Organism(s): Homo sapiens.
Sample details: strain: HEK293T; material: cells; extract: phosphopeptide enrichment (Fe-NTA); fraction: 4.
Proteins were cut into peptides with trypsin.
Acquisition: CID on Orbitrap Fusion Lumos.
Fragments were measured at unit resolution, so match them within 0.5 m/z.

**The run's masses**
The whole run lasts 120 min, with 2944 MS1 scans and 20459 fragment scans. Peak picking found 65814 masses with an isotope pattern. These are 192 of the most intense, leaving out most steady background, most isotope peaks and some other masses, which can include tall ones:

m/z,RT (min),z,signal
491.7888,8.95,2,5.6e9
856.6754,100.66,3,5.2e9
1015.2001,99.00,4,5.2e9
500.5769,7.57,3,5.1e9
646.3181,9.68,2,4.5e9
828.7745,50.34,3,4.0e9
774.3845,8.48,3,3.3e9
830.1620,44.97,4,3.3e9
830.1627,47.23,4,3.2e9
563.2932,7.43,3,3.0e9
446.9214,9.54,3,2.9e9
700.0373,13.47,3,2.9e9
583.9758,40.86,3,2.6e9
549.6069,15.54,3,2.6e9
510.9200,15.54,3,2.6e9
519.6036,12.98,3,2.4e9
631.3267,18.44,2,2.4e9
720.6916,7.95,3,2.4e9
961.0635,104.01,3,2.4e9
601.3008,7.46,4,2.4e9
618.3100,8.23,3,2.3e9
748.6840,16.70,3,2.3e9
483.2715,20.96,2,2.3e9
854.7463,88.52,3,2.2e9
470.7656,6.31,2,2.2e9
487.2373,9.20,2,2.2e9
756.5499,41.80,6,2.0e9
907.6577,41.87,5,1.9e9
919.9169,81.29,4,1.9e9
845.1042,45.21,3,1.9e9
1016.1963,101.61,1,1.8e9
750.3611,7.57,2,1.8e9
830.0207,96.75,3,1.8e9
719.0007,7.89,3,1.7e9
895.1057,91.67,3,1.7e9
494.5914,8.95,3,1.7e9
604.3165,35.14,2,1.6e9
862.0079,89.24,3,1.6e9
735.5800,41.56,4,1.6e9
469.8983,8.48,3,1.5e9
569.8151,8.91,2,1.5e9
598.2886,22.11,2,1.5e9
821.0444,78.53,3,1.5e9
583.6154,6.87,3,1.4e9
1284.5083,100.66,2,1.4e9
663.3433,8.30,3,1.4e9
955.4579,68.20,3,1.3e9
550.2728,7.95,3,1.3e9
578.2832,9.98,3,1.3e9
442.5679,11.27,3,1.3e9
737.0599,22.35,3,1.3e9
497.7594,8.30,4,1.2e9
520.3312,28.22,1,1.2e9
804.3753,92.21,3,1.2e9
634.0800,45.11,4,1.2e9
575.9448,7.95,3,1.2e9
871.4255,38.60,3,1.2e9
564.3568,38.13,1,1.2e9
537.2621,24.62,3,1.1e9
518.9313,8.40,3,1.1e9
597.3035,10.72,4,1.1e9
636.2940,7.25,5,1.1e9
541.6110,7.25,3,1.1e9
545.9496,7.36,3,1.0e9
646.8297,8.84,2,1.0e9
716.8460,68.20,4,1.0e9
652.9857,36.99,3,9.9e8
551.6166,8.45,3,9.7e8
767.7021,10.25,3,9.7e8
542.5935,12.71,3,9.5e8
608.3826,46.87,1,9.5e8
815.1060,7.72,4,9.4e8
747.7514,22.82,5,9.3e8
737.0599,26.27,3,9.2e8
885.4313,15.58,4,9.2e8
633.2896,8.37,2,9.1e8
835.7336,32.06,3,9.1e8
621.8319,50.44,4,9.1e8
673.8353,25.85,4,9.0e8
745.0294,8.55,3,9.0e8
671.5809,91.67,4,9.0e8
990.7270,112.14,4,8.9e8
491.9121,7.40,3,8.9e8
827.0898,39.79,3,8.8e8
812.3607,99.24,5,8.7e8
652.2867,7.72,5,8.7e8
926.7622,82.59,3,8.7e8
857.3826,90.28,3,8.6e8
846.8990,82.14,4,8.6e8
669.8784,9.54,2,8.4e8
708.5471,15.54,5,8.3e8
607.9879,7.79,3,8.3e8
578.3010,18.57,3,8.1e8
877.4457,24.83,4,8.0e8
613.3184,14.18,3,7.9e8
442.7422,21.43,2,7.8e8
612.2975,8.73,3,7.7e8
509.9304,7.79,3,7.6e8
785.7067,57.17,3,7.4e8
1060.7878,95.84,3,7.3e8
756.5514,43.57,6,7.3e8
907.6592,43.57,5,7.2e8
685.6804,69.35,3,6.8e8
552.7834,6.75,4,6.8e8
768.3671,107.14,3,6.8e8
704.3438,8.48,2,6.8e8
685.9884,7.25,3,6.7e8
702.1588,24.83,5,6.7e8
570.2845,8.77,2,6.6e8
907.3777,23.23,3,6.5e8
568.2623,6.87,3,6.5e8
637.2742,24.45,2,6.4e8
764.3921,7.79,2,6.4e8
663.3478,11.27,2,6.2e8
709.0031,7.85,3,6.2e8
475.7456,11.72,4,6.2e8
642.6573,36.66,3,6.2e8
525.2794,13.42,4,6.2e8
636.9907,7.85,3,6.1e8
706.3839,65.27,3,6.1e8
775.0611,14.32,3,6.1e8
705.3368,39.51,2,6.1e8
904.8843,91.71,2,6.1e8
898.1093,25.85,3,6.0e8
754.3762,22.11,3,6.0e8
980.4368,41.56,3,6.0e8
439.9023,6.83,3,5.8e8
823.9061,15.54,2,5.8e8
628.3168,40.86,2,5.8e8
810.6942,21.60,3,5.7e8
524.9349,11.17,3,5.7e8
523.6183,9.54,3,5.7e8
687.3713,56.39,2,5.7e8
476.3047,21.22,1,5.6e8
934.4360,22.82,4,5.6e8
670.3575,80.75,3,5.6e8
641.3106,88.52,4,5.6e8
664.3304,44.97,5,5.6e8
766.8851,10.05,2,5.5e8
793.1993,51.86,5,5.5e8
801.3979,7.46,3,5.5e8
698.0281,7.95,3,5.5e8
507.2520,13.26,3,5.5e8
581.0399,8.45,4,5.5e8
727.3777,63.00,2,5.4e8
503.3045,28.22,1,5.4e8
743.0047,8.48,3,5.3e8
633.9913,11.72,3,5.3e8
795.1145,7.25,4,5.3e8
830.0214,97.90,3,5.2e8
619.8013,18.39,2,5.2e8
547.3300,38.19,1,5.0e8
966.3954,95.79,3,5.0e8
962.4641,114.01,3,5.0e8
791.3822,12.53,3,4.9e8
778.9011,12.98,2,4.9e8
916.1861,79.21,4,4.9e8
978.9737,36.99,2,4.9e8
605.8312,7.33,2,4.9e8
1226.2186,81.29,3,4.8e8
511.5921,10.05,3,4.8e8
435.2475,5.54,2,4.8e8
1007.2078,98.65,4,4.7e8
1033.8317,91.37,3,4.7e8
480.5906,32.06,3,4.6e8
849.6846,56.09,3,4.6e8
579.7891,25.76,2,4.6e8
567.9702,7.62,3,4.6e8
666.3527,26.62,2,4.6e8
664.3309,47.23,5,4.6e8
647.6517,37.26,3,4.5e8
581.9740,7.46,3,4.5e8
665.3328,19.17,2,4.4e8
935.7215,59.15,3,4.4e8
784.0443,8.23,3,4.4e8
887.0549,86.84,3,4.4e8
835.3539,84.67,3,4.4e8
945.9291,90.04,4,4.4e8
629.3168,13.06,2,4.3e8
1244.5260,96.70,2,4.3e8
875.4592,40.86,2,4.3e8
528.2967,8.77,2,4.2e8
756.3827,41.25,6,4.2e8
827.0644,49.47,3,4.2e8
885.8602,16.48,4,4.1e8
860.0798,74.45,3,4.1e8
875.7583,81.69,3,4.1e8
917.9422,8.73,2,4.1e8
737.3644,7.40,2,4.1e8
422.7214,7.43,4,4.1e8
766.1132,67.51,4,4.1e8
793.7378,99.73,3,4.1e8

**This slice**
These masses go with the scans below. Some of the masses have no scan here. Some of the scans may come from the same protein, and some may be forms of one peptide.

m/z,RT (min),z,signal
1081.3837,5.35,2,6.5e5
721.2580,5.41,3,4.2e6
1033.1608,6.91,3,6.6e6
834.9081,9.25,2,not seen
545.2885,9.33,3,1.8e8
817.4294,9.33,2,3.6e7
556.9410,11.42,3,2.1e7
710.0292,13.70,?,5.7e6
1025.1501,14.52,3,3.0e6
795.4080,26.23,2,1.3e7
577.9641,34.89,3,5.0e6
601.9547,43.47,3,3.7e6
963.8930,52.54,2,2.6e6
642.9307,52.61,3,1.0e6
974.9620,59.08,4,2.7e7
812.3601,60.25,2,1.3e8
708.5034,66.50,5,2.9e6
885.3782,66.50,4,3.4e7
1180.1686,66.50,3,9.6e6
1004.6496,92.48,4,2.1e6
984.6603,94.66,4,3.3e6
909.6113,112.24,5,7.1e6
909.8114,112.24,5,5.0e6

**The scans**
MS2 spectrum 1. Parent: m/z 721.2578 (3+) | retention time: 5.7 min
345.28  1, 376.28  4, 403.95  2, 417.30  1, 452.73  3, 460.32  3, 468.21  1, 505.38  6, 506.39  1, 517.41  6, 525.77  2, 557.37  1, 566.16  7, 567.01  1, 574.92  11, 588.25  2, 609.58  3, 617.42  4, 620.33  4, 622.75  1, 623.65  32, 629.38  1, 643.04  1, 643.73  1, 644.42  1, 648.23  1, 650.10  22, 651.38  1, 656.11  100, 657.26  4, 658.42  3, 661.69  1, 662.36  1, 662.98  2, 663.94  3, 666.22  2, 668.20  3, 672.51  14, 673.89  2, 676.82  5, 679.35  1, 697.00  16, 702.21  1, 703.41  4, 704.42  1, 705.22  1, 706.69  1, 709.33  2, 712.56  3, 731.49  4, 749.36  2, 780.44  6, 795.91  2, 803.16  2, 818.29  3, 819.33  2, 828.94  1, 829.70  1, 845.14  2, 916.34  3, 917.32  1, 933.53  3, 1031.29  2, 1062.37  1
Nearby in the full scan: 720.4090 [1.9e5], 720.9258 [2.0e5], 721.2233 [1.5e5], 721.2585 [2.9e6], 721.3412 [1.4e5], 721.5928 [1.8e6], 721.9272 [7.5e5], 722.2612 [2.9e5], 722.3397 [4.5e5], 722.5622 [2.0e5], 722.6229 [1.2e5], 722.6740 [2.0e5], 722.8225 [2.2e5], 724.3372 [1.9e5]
Peptide call: [TMT6plex]-DDS[Phospho]HS[Phospho]AEDS[Phospho]EDEK[TMT6plex] 0.98
Explained peaks:
b8++: 623.65
b8-H3PO4++: 574.92
b7++: 566.16
b11-H3PO4++: 780.44
y2: 505.38
b7-H3PO4++: 517.41
y3: 620.33
y1: 376.28
y5-H3PO4: 818.29
y6-H3PO4: 933.53
y5: 916.34
b6-H3PO4++: 452.73
b2: 460.32
y6: 1031.29
y5-H3PO4 iso1: 819.33
y5 iso1: 917.32
y2 iso1: 506.39

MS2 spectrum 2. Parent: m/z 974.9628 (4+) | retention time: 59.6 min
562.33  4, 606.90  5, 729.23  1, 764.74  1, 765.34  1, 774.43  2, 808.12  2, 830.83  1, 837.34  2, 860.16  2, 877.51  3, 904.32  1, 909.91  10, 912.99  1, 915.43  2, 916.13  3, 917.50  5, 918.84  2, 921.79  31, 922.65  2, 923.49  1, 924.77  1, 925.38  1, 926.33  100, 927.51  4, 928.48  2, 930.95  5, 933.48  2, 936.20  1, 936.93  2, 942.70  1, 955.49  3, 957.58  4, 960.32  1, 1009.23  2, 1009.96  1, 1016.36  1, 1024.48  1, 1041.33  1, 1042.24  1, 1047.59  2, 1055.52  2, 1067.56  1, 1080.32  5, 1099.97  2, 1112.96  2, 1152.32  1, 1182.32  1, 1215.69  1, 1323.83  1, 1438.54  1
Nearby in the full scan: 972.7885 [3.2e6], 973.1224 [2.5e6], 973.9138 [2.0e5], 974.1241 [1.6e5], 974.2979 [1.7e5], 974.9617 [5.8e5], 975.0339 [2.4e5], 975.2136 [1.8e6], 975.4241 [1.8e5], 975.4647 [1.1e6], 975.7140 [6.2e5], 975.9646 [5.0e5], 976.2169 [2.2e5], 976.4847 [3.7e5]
Peptide call: [TMT6plex]-DSAPELNVS[Phospho]S[Phospho]SETEEDK[TMT6plex]EEAK[TMT6plex]PDGEK[TMT6plex] 0.20; alternatively [TMT6plex]-DSAPELNVS[Phospho]SS[Phospho]ETEEDK[TMT6plex]EEAK[TMT6plex]PDGEK[TMT6plex] 0.20; alternatively [TMT6plex]-DSAPELNVSS[Phospho]S[Phospho]ETEEDK[TMT6plex]EEAK[TMT6plex]PDGEK[TMT6plex] 0.15; alternatively [TMT6plex]-DSAPELNVS[Phospho]SSET[Phospho]EEDK[TMT6plex]EEAK[TMT6plex]PDGEK[TMT6plex] 0.10
Explained peaks for the leading candidate:
y3: 562.33
y5: 774.43
b21-H3PO4+++: 1009.23

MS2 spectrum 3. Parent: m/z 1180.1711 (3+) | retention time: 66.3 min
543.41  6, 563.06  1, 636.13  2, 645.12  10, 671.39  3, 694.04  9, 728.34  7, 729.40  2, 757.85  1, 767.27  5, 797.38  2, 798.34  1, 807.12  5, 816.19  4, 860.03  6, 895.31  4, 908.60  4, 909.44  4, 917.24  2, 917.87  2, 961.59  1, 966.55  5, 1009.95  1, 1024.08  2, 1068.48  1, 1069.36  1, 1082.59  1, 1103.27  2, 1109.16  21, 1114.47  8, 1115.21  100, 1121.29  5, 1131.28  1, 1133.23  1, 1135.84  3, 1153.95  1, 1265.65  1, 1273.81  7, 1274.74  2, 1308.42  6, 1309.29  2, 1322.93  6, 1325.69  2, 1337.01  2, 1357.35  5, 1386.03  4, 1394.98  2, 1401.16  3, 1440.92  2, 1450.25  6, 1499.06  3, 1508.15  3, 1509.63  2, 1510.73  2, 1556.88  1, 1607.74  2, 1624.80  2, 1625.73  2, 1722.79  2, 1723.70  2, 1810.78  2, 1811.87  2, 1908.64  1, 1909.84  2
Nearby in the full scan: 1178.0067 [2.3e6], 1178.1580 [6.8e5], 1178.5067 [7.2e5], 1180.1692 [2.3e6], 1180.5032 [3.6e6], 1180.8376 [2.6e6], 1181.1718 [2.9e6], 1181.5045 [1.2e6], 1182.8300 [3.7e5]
Peptide call: [TMT6plex]-VVDYSQFQES[Phospho]DDADEDYGRDS[Phospho]GPPTK[TMT6plex] 0.90; alternatively [TMT6plex]-VVDYS[Phospho]QFQESDDADEDYGRDS[Phospho]GPPTK[TMT6plex] 0.10
Explained peaks for the leading candidate:
b17-H3PO4++: 1109.16
y10++: 694.04
b20-H3PO4++: 1273.81
y5: 728.34
y14-H3PO4++: 860.03
b3: 543.41
y15++: 966.55
b21-H3PO4++: 1357.35
b22-H3PO4++: 1386.03
y6: 895.31
y4: 671.39
y6-H3PO4: 797.38
y5 iso1: 729.40
b12: 1722.79
y15-H3PO4++: 917.24
b11: 1607.74
y16++: 1024.08
b14-H3PO4 iso1: 1811.87
b14-H3PO4: 1810.78
b11-H3PO4: 1509.63
b11-H3PO4 iso1: 1510.73
b12 iso1: 1723.70
y6-H3PO4 iso1: 798.34

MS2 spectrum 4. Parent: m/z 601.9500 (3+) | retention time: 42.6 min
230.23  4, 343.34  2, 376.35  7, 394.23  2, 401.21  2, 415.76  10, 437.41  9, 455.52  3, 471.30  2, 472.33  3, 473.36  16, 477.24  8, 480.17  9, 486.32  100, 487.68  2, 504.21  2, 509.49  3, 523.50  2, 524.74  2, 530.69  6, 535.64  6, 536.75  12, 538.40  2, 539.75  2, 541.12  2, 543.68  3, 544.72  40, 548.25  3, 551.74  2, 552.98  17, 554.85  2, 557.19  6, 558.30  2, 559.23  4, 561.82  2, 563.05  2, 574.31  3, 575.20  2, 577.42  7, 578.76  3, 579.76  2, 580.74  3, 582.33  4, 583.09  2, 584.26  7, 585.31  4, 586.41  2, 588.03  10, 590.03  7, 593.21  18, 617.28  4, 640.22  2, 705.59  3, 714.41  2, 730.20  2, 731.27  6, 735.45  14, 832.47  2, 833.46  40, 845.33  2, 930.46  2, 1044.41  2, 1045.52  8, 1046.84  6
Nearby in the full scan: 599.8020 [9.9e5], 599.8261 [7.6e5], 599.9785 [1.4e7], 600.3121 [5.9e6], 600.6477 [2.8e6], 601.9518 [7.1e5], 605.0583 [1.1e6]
Peptide call: [TMT6plex]-LPS[Phospho]PEPSM[Oxidation]S[Phospho]PK[TMT6plex] 0.98
Explained peaks:
y6++: 486.32
b5: 833.46
y2: 473.36
b5-H3PO4: 735.45
y6-H3PO4++: 437.41
y6-H2O++: 477.24
y1: 376.35
y10++: 731.27
b9-H3PO4++: 617.28
b6-H3PO4: 832.47
y4++: 394.23
b6: 930.46

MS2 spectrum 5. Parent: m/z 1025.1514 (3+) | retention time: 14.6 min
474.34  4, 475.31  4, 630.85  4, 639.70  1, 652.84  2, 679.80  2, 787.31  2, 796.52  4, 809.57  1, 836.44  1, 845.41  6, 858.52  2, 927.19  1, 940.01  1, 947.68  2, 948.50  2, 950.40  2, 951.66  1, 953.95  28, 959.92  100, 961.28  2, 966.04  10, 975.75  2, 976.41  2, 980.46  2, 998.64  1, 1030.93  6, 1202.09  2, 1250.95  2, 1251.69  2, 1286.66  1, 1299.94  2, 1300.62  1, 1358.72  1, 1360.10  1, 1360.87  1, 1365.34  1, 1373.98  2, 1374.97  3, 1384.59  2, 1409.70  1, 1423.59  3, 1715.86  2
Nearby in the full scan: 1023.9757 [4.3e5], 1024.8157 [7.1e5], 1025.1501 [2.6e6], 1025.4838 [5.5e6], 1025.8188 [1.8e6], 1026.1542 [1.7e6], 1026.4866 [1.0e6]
Peptide call: [TMT6plex]-S[Phospho]GK[TMT6plex]NSQEDSEDS[Phospho]EDK[TMT6plex]DVK[TMT6plex] 0.65; alternatively [TMT6plex]-SGK[TMT6plex]NS[Phospho]QEDSEDS[Phospho]EDK[TMT6plex]DVK[TMT6plex] 0.10; alternatively [TMT6plex]-SGK[TMT6plex]NSQEDS[Phospho]EDS[Phospho]EDK[TMT6plex]DVK[TMT6plex] 0.10
Explained peaks for the leading candidate:
y10++: 845.41
y7-H3PO4++: 630.85
y10-H3PO4++: 796.52
y2: 475.31
y4++: 474.34
b8: 1384.59
y7++: 679.80
b8-H3PO4: 1286.66

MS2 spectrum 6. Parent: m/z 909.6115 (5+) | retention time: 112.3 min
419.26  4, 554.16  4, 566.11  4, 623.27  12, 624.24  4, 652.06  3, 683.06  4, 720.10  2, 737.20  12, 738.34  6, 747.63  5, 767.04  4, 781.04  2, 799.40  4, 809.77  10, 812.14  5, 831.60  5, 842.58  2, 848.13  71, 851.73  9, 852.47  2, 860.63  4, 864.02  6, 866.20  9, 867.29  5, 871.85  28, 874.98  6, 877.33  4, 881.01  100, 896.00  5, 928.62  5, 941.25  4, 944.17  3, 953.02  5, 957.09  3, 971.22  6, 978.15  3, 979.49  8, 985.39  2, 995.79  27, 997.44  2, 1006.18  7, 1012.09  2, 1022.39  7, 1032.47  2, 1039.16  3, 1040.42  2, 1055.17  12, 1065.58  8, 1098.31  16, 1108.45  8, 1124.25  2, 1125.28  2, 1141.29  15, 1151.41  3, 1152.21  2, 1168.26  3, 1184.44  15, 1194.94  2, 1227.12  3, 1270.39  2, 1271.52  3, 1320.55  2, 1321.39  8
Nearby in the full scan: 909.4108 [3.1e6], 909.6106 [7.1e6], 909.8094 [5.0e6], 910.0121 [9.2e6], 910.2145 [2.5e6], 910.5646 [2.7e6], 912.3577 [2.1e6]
Peptide call: [TMT6plex]-NPLPNIDHELQELLIDRGEDVPS[Phospho]EEEEEEENGFEDR 0.99
Explained peaks:
b21+++: 881.01
b20+++: 848.13
b13++: 871.85
b25+++: 1055.17
y5: 623.27
y6: 737.20
b19+++: 809.77
y7: 866.20
b24-H3PO4+++: 979.49
y6 iso1: 738.34
y7 iso1: 867.29
y3: 419.26
y4: 566.11
y5 iso1: 624.24
b3: 554.16

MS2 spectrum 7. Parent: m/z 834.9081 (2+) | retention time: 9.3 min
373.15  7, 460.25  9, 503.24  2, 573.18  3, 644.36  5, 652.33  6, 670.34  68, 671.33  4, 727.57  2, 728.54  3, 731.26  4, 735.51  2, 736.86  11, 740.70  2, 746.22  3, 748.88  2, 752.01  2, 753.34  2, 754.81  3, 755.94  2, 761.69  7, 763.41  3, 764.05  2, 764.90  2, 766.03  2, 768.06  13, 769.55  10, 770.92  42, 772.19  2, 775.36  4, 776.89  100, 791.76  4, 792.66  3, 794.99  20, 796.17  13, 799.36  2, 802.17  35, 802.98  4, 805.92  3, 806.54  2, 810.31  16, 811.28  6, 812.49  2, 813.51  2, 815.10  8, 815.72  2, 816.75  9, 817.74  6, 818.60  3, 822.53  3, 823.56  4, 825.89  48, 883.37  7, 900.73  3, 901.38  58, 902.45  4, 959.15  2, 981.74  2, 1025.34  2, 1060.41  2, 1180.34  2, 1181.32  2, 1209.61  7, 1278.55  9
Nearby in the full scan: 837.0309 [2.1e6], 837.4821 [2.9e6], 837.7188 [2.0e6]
Peptide call: [TMT6plex]-SGAQASST[Phospho]PLSPTR 0.85; alternatively [TMT6plex]-SGAQASS[Phospho]TPLSPTR 0.05; alternatively [TMT6plex]-SGAQAS[Phospho]STPLSPTR 0.05
Explained peaks for the leading candidate:
y6: 670.34
b8-H3PO4: 901.38
precursor-H2O++: 825.89
b11-H2O or y12-NH3: 1278.55
y4: 460.25
b10: 1209.61
y3: 373.15
y6-H2O: 652.33
b5: 644.36
y6 iso1: 671.33
b6: 731.26
b8-H3PO4 iso1: 902.45
y7-H3PO4: 753.34

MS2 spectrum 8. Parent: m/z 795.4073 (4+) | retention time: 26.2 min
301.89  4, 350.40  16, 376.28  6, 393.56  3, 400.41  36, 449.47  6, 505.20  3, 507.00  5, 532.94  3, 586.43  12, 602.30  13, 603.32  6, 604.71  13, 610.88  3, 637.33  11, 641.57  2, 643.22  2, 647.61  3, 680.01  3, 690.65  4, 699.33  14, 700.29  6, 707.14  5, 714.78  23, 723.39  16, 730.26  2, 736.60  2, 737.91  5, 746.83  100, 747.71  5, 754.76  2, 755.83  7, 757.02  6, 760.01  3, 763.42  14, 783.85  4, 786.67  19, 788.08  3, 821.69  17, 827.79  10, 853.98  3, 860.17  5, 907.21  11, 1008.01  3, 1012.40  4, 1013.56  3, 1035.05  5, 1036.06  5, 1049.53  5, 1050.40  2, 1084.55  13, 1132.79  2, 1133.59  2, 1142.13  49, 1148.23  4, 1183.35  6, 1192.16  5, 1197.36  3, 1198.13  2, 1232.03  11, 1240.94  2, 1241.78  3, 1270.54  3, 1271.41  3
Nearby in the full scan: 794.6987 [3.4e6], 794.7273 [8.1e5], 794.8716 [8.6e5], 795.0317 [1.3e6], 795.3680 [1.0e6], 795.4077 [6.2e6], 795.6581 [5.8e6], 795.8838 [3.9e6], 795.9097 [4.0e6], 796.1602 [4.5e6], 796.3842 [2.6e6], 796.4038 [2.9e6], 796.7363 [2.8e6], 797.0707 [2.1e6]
Peptide call: [TMT6plex]-EK[TMT6plex]T[Phospho]PSPK[TMT6plex]EEDEEPESPPEK[TMT6plex] 0.50; alternatively [TMT6plex]-EK[TMT6plex]TPS[Phospho]PK[TMT6plex]EEDEEPESPPEK[TMT6plex] 0.45
Explained peaks for the leading candidate:
b3-H3PO4++: 400.41
y5: 786.67
y4++: 350.40
y4: 699.33
b10-H3PO4+++: 604.71
y3: 602.30
b10+++: 637.33
b15+++: 827.79
y4 iso1: 700.29
y1: 376.28
y3 iso1: 603.32
b12-H3PO4++: 1035.05
y14++: 1049.53
y7: 1012.40
b14-H3PO4++: 1148.23
y2: 505.20
y9 iso1: 1271.41
y9: 1270.54
y7 iso1: 1013.56

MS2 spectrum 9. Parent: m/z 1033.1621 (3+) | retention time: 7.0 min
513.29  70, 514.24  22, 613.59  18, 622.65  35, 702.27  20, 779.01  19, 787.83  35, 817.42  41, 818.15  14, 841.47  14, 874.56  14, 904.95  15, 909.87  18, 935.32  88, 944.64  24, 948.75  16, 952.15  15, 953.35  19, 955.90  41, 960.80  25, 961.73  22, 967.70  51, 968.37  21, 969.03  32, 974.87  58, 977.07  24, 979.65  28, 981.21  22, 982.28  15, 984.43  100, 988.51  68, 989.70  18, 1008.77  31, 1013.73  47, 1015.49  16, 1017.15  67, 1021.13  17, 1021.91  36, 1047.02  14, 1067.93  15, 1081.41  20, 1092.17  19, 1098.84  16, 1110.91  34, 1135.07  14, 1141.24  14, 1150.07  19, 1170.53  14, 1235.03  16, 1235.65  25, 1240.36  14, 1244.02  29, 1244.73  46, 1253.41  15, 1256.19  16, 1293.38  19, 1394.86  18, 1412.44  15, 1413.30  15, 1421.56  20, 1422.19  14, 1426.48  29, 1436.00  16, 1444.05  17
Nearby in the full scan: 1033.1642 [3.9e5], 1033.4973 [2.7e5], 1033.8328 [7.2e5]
Peptide call: [TMT6plex]-K[TMT6plex]DDSHS[Phospho]AEDSEDEK[TMT6plex]EDHK[TMT6plex] 0.45; alternatively [TMT6plex]-K[TMT6plex]DDS[Phospho]HSAEDSEDEK[TMT6plex]EDHK[TMT6plex] 0.30; alternatively [TMT6plex]-K[TMT6plex]DDSHSAEDS[Phospho]EDEK[TMT6plex]EDHK[TMT6plex] 0.15
Explained peaks for the leading candidate:
y2: 513.29
b3: 817.42
y9++: 787.83
y6++: 622.65
b15++: 1235.65
y2 iso1: 514.24
b2: 702.27
y15-H3PO4++: 1092.17
b16++: 1293.38
y11++: 909.87
y17++: 1256.19
y15++: 1141.24

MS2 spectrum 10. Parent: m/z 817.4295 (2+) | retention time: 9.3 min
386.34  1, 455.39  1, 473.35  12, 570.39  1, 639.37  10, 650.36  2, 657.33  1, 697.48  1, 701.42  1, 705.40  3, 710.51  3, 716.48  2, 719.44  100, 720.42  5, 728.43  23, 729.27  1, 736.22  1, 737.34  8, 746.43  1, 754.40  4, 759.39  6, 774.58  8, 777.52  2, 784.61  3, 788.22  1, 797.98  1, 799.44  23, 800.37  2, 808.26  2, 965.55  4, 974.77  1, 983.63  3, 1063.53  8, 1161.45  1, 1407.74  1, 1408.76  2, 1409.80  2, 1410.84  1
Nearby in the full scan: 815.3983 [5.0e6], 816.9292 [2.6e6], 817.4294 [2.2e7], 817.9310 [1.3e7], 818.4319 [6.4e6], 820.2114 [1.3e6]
Peptide call: [TMT6plex]-EK[TMT6plex]T[Phospho]PS[Phospho]PK[TMT6plex] 0.95
Explained peaks:
y4-H2O: 719.44
b3-H3PO4: 799.44
y2: 473.35
y4-H3PO4: 639.37
y4: 737.34
b5-H3PO4: 1063.53
b3-H3PO4 iso1: 800.37

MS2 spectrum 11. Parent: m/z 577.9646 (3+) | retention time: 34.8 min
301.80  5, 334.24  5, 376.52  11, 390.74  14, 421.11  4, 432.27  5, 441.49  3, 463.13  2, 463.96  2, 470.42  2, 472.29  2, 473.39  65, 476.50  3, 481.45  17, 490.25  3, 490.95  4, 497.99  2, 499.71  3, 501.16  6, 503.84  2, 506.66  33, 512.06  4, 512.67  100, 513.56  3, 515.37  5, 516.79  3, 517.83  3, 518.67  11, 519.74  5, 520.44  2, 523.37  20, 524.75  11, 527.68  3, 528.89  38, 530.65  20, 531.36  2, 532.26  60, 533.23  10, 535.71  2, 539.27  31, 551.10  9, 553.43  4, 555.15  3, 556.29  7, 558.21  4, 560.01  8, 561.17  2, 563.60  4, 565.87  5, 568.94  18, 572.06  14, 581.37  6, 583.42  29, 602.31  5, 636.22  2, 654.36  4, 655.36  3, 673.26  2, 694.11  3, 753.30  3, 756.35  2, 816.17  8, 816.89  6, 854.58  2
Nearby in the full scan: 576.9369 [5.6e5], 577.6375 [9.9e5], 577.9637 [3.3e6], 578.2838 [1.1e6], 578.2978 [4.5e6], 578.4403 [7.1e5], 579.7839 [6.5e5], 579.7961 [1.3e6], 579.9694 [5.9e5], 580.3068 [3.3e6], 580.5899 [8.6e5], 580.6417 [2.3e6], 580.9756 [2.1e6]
Peptide call: [TMT6plex]-DRPS[Phospho]LTVT[Phospho]PK[TMT6plex] 0.98
Explained peaks:
y2: 473.39
b6-H2O++: 481.45
precursor-H2O+++: 572.06
b5-H3PO4++: 390.74
y1: 376.52
b4-H3PO4++: 334.24
y3: 654.36
b6-H3PO4++: 441.49
y5: 854.58

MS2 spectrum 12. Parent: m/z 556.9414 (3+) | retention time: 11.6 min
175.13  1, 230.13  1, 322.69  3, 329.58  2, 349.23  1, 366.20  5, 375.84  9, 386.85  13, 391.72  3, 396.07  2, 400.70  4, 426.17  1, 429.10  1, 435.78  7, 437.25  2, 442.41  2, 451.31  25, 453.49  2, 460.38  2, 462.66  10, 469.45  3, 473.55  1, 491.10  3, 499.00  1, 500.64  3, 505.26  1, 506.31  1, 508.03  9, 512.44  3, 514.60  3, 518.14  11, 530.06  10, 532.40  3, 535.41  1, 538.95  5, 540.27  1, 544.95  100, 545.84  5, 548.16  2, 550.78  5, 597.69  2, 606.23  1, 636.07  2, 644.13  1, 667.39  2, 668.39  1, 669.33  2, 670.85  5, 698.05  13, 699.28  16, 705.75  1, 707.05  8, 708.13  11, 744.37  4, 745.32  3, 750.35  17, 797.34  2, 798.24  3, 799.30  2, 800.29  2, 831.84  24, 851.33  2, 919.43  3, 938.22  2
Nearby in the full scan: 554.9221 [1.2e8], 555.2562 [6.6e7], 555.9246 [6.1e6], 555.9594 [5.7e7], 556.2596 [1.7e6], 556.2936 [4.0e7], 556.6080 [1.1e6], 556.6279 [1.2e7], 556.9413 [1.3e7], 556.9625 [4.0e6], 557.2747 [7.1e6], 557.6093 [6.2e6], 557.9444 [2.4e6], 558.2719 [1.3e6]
Peptide call: [TMT6plex]-SGAQASSTPLS[Phospho]PTR 0.65; alternatively [TMT6plex]-SGAQASSTPLSPT[Phospho]R 0.20
Explained peaks for the leading candidate:
b8-H2O++: 451.31
y6: 750.35
b13-H3PO4++: 699.28
y6++: 375.84
b7-H2O++: 400.70
b8: 919.43
y7: 851.33

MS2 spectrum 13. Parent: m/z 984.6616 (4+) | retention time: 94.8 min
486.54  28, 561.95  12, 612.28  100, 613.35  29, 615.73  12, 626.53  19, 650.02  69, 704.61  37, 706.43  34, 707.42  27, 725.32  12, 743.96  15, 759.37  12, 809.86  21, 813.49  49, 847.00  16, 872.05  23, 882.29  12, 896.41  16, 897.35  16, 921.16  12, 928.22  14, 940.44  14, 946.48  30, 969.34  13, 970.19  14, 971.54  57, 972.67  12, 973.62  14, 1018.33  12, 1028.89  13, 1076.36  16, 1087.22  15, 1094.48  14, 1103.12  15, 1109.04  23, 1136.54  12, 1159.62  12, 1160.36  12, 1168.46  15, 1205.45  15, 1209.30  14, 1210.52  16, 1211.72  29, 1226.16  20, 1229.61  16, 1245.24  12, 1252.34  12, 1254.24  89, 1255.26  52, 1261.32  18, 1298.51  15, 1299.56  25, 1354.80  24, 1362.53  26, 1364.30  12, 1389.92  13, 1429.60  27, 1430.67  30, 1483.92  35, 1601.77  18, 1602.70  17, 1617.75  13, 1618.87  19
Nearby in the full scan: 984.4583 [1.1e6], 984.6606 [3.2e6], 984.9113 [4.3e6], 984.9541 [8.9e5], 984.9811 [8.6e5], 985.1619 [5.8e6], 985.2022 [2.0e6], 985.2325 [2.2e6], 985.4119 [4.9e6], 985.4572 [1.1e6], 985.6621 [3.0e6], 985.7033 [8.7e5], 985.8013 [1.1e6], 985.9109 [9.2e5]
Peptide call: [TMT6plex]-FFNSSGSSDASIGDPS[Phospho]QSDDPDDPDDPDFPGSPVR 0.45; alternatively [TMT6plex]-FFNSSGSSDASIGDPSQS[Phospho]DDPDDPDDPDFPGSPVR 0.35
Explained peaks for the leading candidate:
y6: 612.28
y23++: 1254.24
y12++: 650.02
y9: 971.54
y15++: 813.49
y6 iso1: 613.35
b12: 1429.60
b11-NH3: 1299.56
b14: 1601.77
b14 iso1: 1602.70
b10: 1229.61
y12: 1298.51
y17++: 928.22
y26++: 1389.92
b4: 725.32
y9 iso1: 972.67
y7: 759.37

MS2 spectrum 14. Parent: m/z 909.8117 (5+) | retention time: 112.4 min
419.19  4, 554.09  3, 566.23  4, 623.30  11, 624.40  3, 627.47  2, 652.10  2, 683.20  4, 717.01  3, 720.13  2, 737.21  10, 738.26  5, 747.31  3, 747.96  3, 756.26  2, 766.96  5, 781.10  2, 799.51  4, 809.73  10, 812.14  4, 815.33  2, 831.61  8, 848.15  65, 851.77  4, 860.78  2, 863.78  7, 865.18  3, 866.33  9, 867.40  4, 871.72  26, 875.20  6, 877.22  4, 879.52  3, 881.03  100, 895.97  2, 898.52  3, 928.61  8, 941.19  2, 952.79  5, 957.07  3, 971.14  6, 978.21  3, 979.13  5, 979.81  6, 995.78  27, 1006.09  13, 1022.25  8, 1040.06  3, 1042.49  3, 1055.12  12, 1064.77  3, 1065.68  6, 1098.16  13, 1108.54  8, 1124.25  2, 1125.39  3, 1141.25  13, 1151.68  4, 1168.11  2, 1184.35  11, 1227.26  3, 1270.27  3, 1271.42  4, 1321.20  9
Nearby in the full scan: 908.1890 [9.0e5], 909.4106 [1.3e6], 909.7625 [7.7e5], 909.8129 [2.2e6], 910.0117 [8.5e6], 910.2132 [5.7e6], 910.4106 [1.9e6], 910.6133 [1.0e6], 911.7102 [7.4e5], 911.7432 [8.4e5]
Peptide call: [TMT6plex]-NPLPNIDHELQELLIDRGEDVPS[Phospho]EEEEEEENGFEDR picked at isotope +1 0.70; alternatively [TMT6plex]-NPLPNIDHELQELLIDRGEDVPS[Phospho]EEEEEEEN[Deamidated]GFEDR 0.15; alternatively [TMT6plex]-NPLPN[Deamidated]IDHELQELLIDRGEDVPS[Phospho]EEEEEEENGFEDR 0.05; alternatively [TMT6plex]-N[Deamidated]PLPNIDHELQELLIDRGEDVPS[Phospho]EEEEEEENGFEDR 0.05
Explained peaks for the leading candidate:
b21+++: 881.03
b20+++: 848.15
b13++: 871.72
b26+++: 1098.16
b25+++: 1055.12
y5: 623.30
b19+++: 809.73
y6: 737.21
y7: 866.33
b25-H3PO4+++: 1022.25
y6 iso1: 738.26
y3: 419.19
y7 iso1: 867.40
y4: 566.23
y5 iso1: 624.40

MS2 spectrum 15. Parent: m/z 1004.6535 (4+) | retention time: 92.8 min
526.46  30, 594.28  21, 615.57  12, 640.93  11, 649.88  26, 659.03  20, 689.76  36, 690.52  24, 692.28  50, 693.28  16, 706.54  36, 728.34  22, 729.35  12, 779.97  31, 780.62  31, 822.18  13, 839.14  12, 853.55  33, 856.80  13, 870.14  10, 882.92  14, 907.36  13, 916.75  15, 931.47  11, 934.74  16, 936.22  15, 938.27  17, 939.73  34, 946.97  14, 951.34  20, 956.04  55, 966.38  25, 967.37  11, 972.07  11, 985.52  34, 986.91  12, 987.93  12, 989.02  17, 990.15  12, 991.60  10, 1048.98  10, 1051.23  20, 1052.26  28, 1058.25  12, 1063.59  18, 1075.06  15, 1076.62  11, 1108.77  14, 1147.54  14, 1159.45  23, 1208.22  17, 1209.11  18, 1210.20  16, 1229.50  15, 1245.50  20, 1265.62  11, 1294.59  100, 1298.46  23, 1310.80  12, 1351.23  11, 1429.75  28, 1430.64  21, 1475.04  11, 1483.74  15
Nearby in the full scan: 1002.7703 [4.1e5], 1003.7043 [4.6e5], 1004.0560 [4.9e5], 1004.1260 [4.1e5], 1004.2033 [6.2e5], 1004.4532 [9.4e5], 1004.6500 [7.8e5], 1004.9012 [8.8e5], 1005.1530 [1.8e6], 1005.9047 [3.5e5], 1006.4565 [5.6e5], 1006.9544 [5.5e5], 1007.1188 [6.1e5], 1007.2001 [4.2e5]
Peptide call: [TMT6plex]-FFNSSGSSDASIGDPSQS[Phospho]DDPDDPDDPDFPGS[Phospho]PVR 0.30; alternatively [TMT6plex]-FFNSSGSSDASIGDPS[Phospho]QSDDPDDPDDPDFPGS[Phospho]PVR 0.30; alternatively [TMT6plex]-FFNS[Phospho]SGSSDASIGDPSQSDDPDDPDDPDFPGS[Phospho]PVR 0.10; alternatively [TMT6plex]-FFNSSGSSDAS[Phospho]IGDPSQSDDPDDPDDPDFPGS[Phospho]PVR 0.10
Explained peaks for the leading candidate:
y6: 692.28
y12++: 689.76
y15++: 853.55
y9++: 526.46
y26++ or b12: 1429.75
y18++: 1052.26
y20++: 1159.45
b11-H2O: 1298.46
y6-H3PO4: 594.28
y9: 1051.23
y21++: 1208.22
b7-H2O: 938.27
y6 iso1: 693.28
y8-H2O: 936.22
b10: 1229.50
y7: 839.14
y22++: 1265.62

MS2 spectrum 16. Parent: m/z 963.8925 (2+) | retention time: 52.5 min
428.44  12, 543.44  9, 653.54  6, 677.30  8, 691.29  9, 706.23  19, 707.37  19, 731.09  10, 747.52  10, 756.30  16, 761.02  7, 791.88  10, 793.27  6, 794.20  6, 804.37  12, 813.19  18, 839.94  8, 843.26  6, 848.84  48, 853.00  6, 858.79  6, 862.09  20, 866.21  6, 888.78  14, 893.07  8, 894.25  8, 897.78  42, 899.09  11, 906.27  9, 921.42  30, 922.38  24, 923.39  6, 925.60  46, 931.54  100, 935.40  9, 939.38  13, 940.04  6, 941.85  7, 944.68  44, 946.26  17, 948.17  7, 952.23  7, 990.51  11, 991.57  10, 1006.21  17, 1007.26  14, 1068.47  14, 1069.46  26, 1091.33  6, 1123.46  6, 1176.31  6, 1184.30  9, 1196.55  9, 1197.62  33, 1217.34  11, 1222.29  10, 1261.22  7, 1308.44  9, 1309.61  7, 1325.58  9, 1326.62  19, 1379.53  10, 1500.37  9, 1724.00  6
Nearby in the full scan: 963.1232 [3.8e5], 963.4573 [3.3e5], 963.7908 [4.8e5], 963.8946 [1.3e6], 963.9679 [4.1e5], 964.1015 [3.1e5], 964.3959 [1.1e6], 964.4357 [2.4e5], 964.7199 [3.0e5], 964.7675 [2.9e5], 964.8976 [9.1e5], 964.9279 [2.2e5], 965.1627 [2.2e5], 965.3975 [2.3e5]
Peptide call: [TMT6plex]-VVDYSQFQES[Phospho]DDAD 0.90
Explained peaks:
b6: 921.42
b4: 706.23
y8: 1006.21
b7: 1068.47
y8 iso1: 1007.26
y6: 731.09
y13-H3PO4: 1500.37
b3: 543.44
b9: 1325.58
b8: 1196.55
y10-H3PO4: 1123.46
b5: 793.27

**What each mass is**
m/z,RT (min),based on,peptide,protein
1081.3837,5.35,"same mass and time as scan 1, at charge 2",[TMT6plex]-DDS[Phospho]HS[Phospho]AEDS[Phospho]EDEK[TMT6plex],NUCKS1
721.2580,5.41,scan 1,[TMT6plex]-DDS[Phospho]HS[Phospho]AEDS[Phospho]EDEK[TMT6plex],NUCKS1
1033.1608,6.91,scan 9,[TMT6plex]-K[TMT6plex]DDSHS[Phospho]AEDSEDEK[TMT6plex]EDHK[TMT6plex] (site uncertain),NUCKS1
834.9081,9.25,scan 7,[TMT6plex]-SGAQASST[Phospho]PLSPTR (site uncertain),LMNA
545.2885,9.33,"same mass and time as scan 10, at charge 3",[TMT6plex]-EK[TMT6plex]T[Phospho]PS[Phospho]PK[TMT6plex],NUCKS1
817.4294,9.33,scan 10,[TMT6plex]-EK[TMT6plex]T[Phospho]PS[Phospho]PK[TMT6plex],NUCKS1
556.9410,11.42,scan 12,[TMT6plex]-SGAQASSTPLS[Phospho]PTR (site uncertain),LMNA
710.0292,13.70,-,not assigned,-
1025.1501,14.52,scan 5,[TMT6plex]-S[Phospho]GK[TMT6plex]NSQEDSEDS[Phospho]EDK[TMT6plex]DVK[TMT6plex] (site uncertain),NUCKS1
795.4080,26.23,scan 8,[TMT6plex]-EK[TMT6plex]T[Phospho]PSPK[TMT6plex]EEDEEPESPPEK[TMT6plex] (site uncertain),NUCKS1
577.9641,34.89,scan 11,[TMT6plex]-DRPS[Phospho]LTVT[Phospho]PK[TMT6plex],HASPIN
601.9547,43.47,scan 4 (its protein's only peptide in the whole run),[TMT6plex]-LPS[Phospho]PEPSM[Oxidation]S[Phospho]PK[TMT6plex],CCP110 (rests on one peptide)
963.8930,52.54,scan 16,[TMT6plex]-VVDYSQFQES[Phospho]DDAD,NUCKS1
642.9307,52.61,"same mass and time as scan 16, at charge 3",[TMT6plex]-VVDYSQFQES[Phospho]DDAD,NUCKS1
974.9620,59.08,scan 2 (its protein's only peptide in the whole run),[TMT6plex]-DSAPELNVS[Phospho]S[Phospho]SETEEDK[TMT6plex]EEAK[TMT6plex]PDGEK[TMT6plex] (only a guess),"USP48, if the peptide is right (rests on one peptide)"
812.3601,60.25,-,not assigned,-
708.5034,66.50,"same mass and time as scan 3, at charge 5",[TMT6plex]-VVDYSQFQES[Phospho]DDADEDYGRDS[Phospho]GPPTK[TMT6plex] (site uncertain),NUCKS1
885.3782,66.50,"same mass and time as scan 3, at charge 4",[TMT6plex]-VVDYSQFQES[Phospho]DDADEDYGRDS[Phospho]GPPTK[TMT6plex] (site uncertain),NUCKS1
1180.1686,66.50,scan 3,[TMT6plex]-VVDYSQFQES[Phospho]DDADEDYGRDS[Phospho]GPPTK[TMT6plex] (site uncertain),NUCKS1
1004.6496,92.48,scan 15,[TMT6plex]-FFNSSGSSDASIGDPSQS[Phospho]DDPDDPDDPDFPGS[Phospho]PVR (only a guess),"HASPIN, if the peptide is right"
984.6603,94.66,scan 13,[TMT6plex]-FFNSSGSSDASIGDPS[Phospho]QSDDPDDPDDPDFPGSPVR (site uncertain),HASPIN
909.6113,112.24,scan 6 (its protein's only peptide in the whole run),[TMT6plex]-NPLPNIDHELQELLIDRGEDVPS[Phospho]EEEEEEENGFEDR,NOB1 (rests on one peptide)
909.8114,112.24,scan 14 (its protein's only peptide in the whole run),[TMT6plex]-NPLPNIDHELQELLIDRGEDVPS[Phospho]EEEEEEENGFEDR picked at isotope +1 (uncertain),NOB1 (rests on one peptide)

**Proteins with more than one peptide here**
- Scans 1, 3, 5, 8, 9, 10 and 16: 7 peptides of Nuclear ubiquitous casein and cyclin-dependent kinase substrate 1 (NUCKS1, Q9H1E3). These scans cover residues 10-35, 50-67, 70-87 and 200-218 of its 243 residues.
- Scans 11 and 13: 2 peptides of Serine/threonine-protein kinase haspin (HASPIN, Q8TF76). These scans cover residues 43-77 and 90-99 of its 798 residues. Scan 15 may belong here too.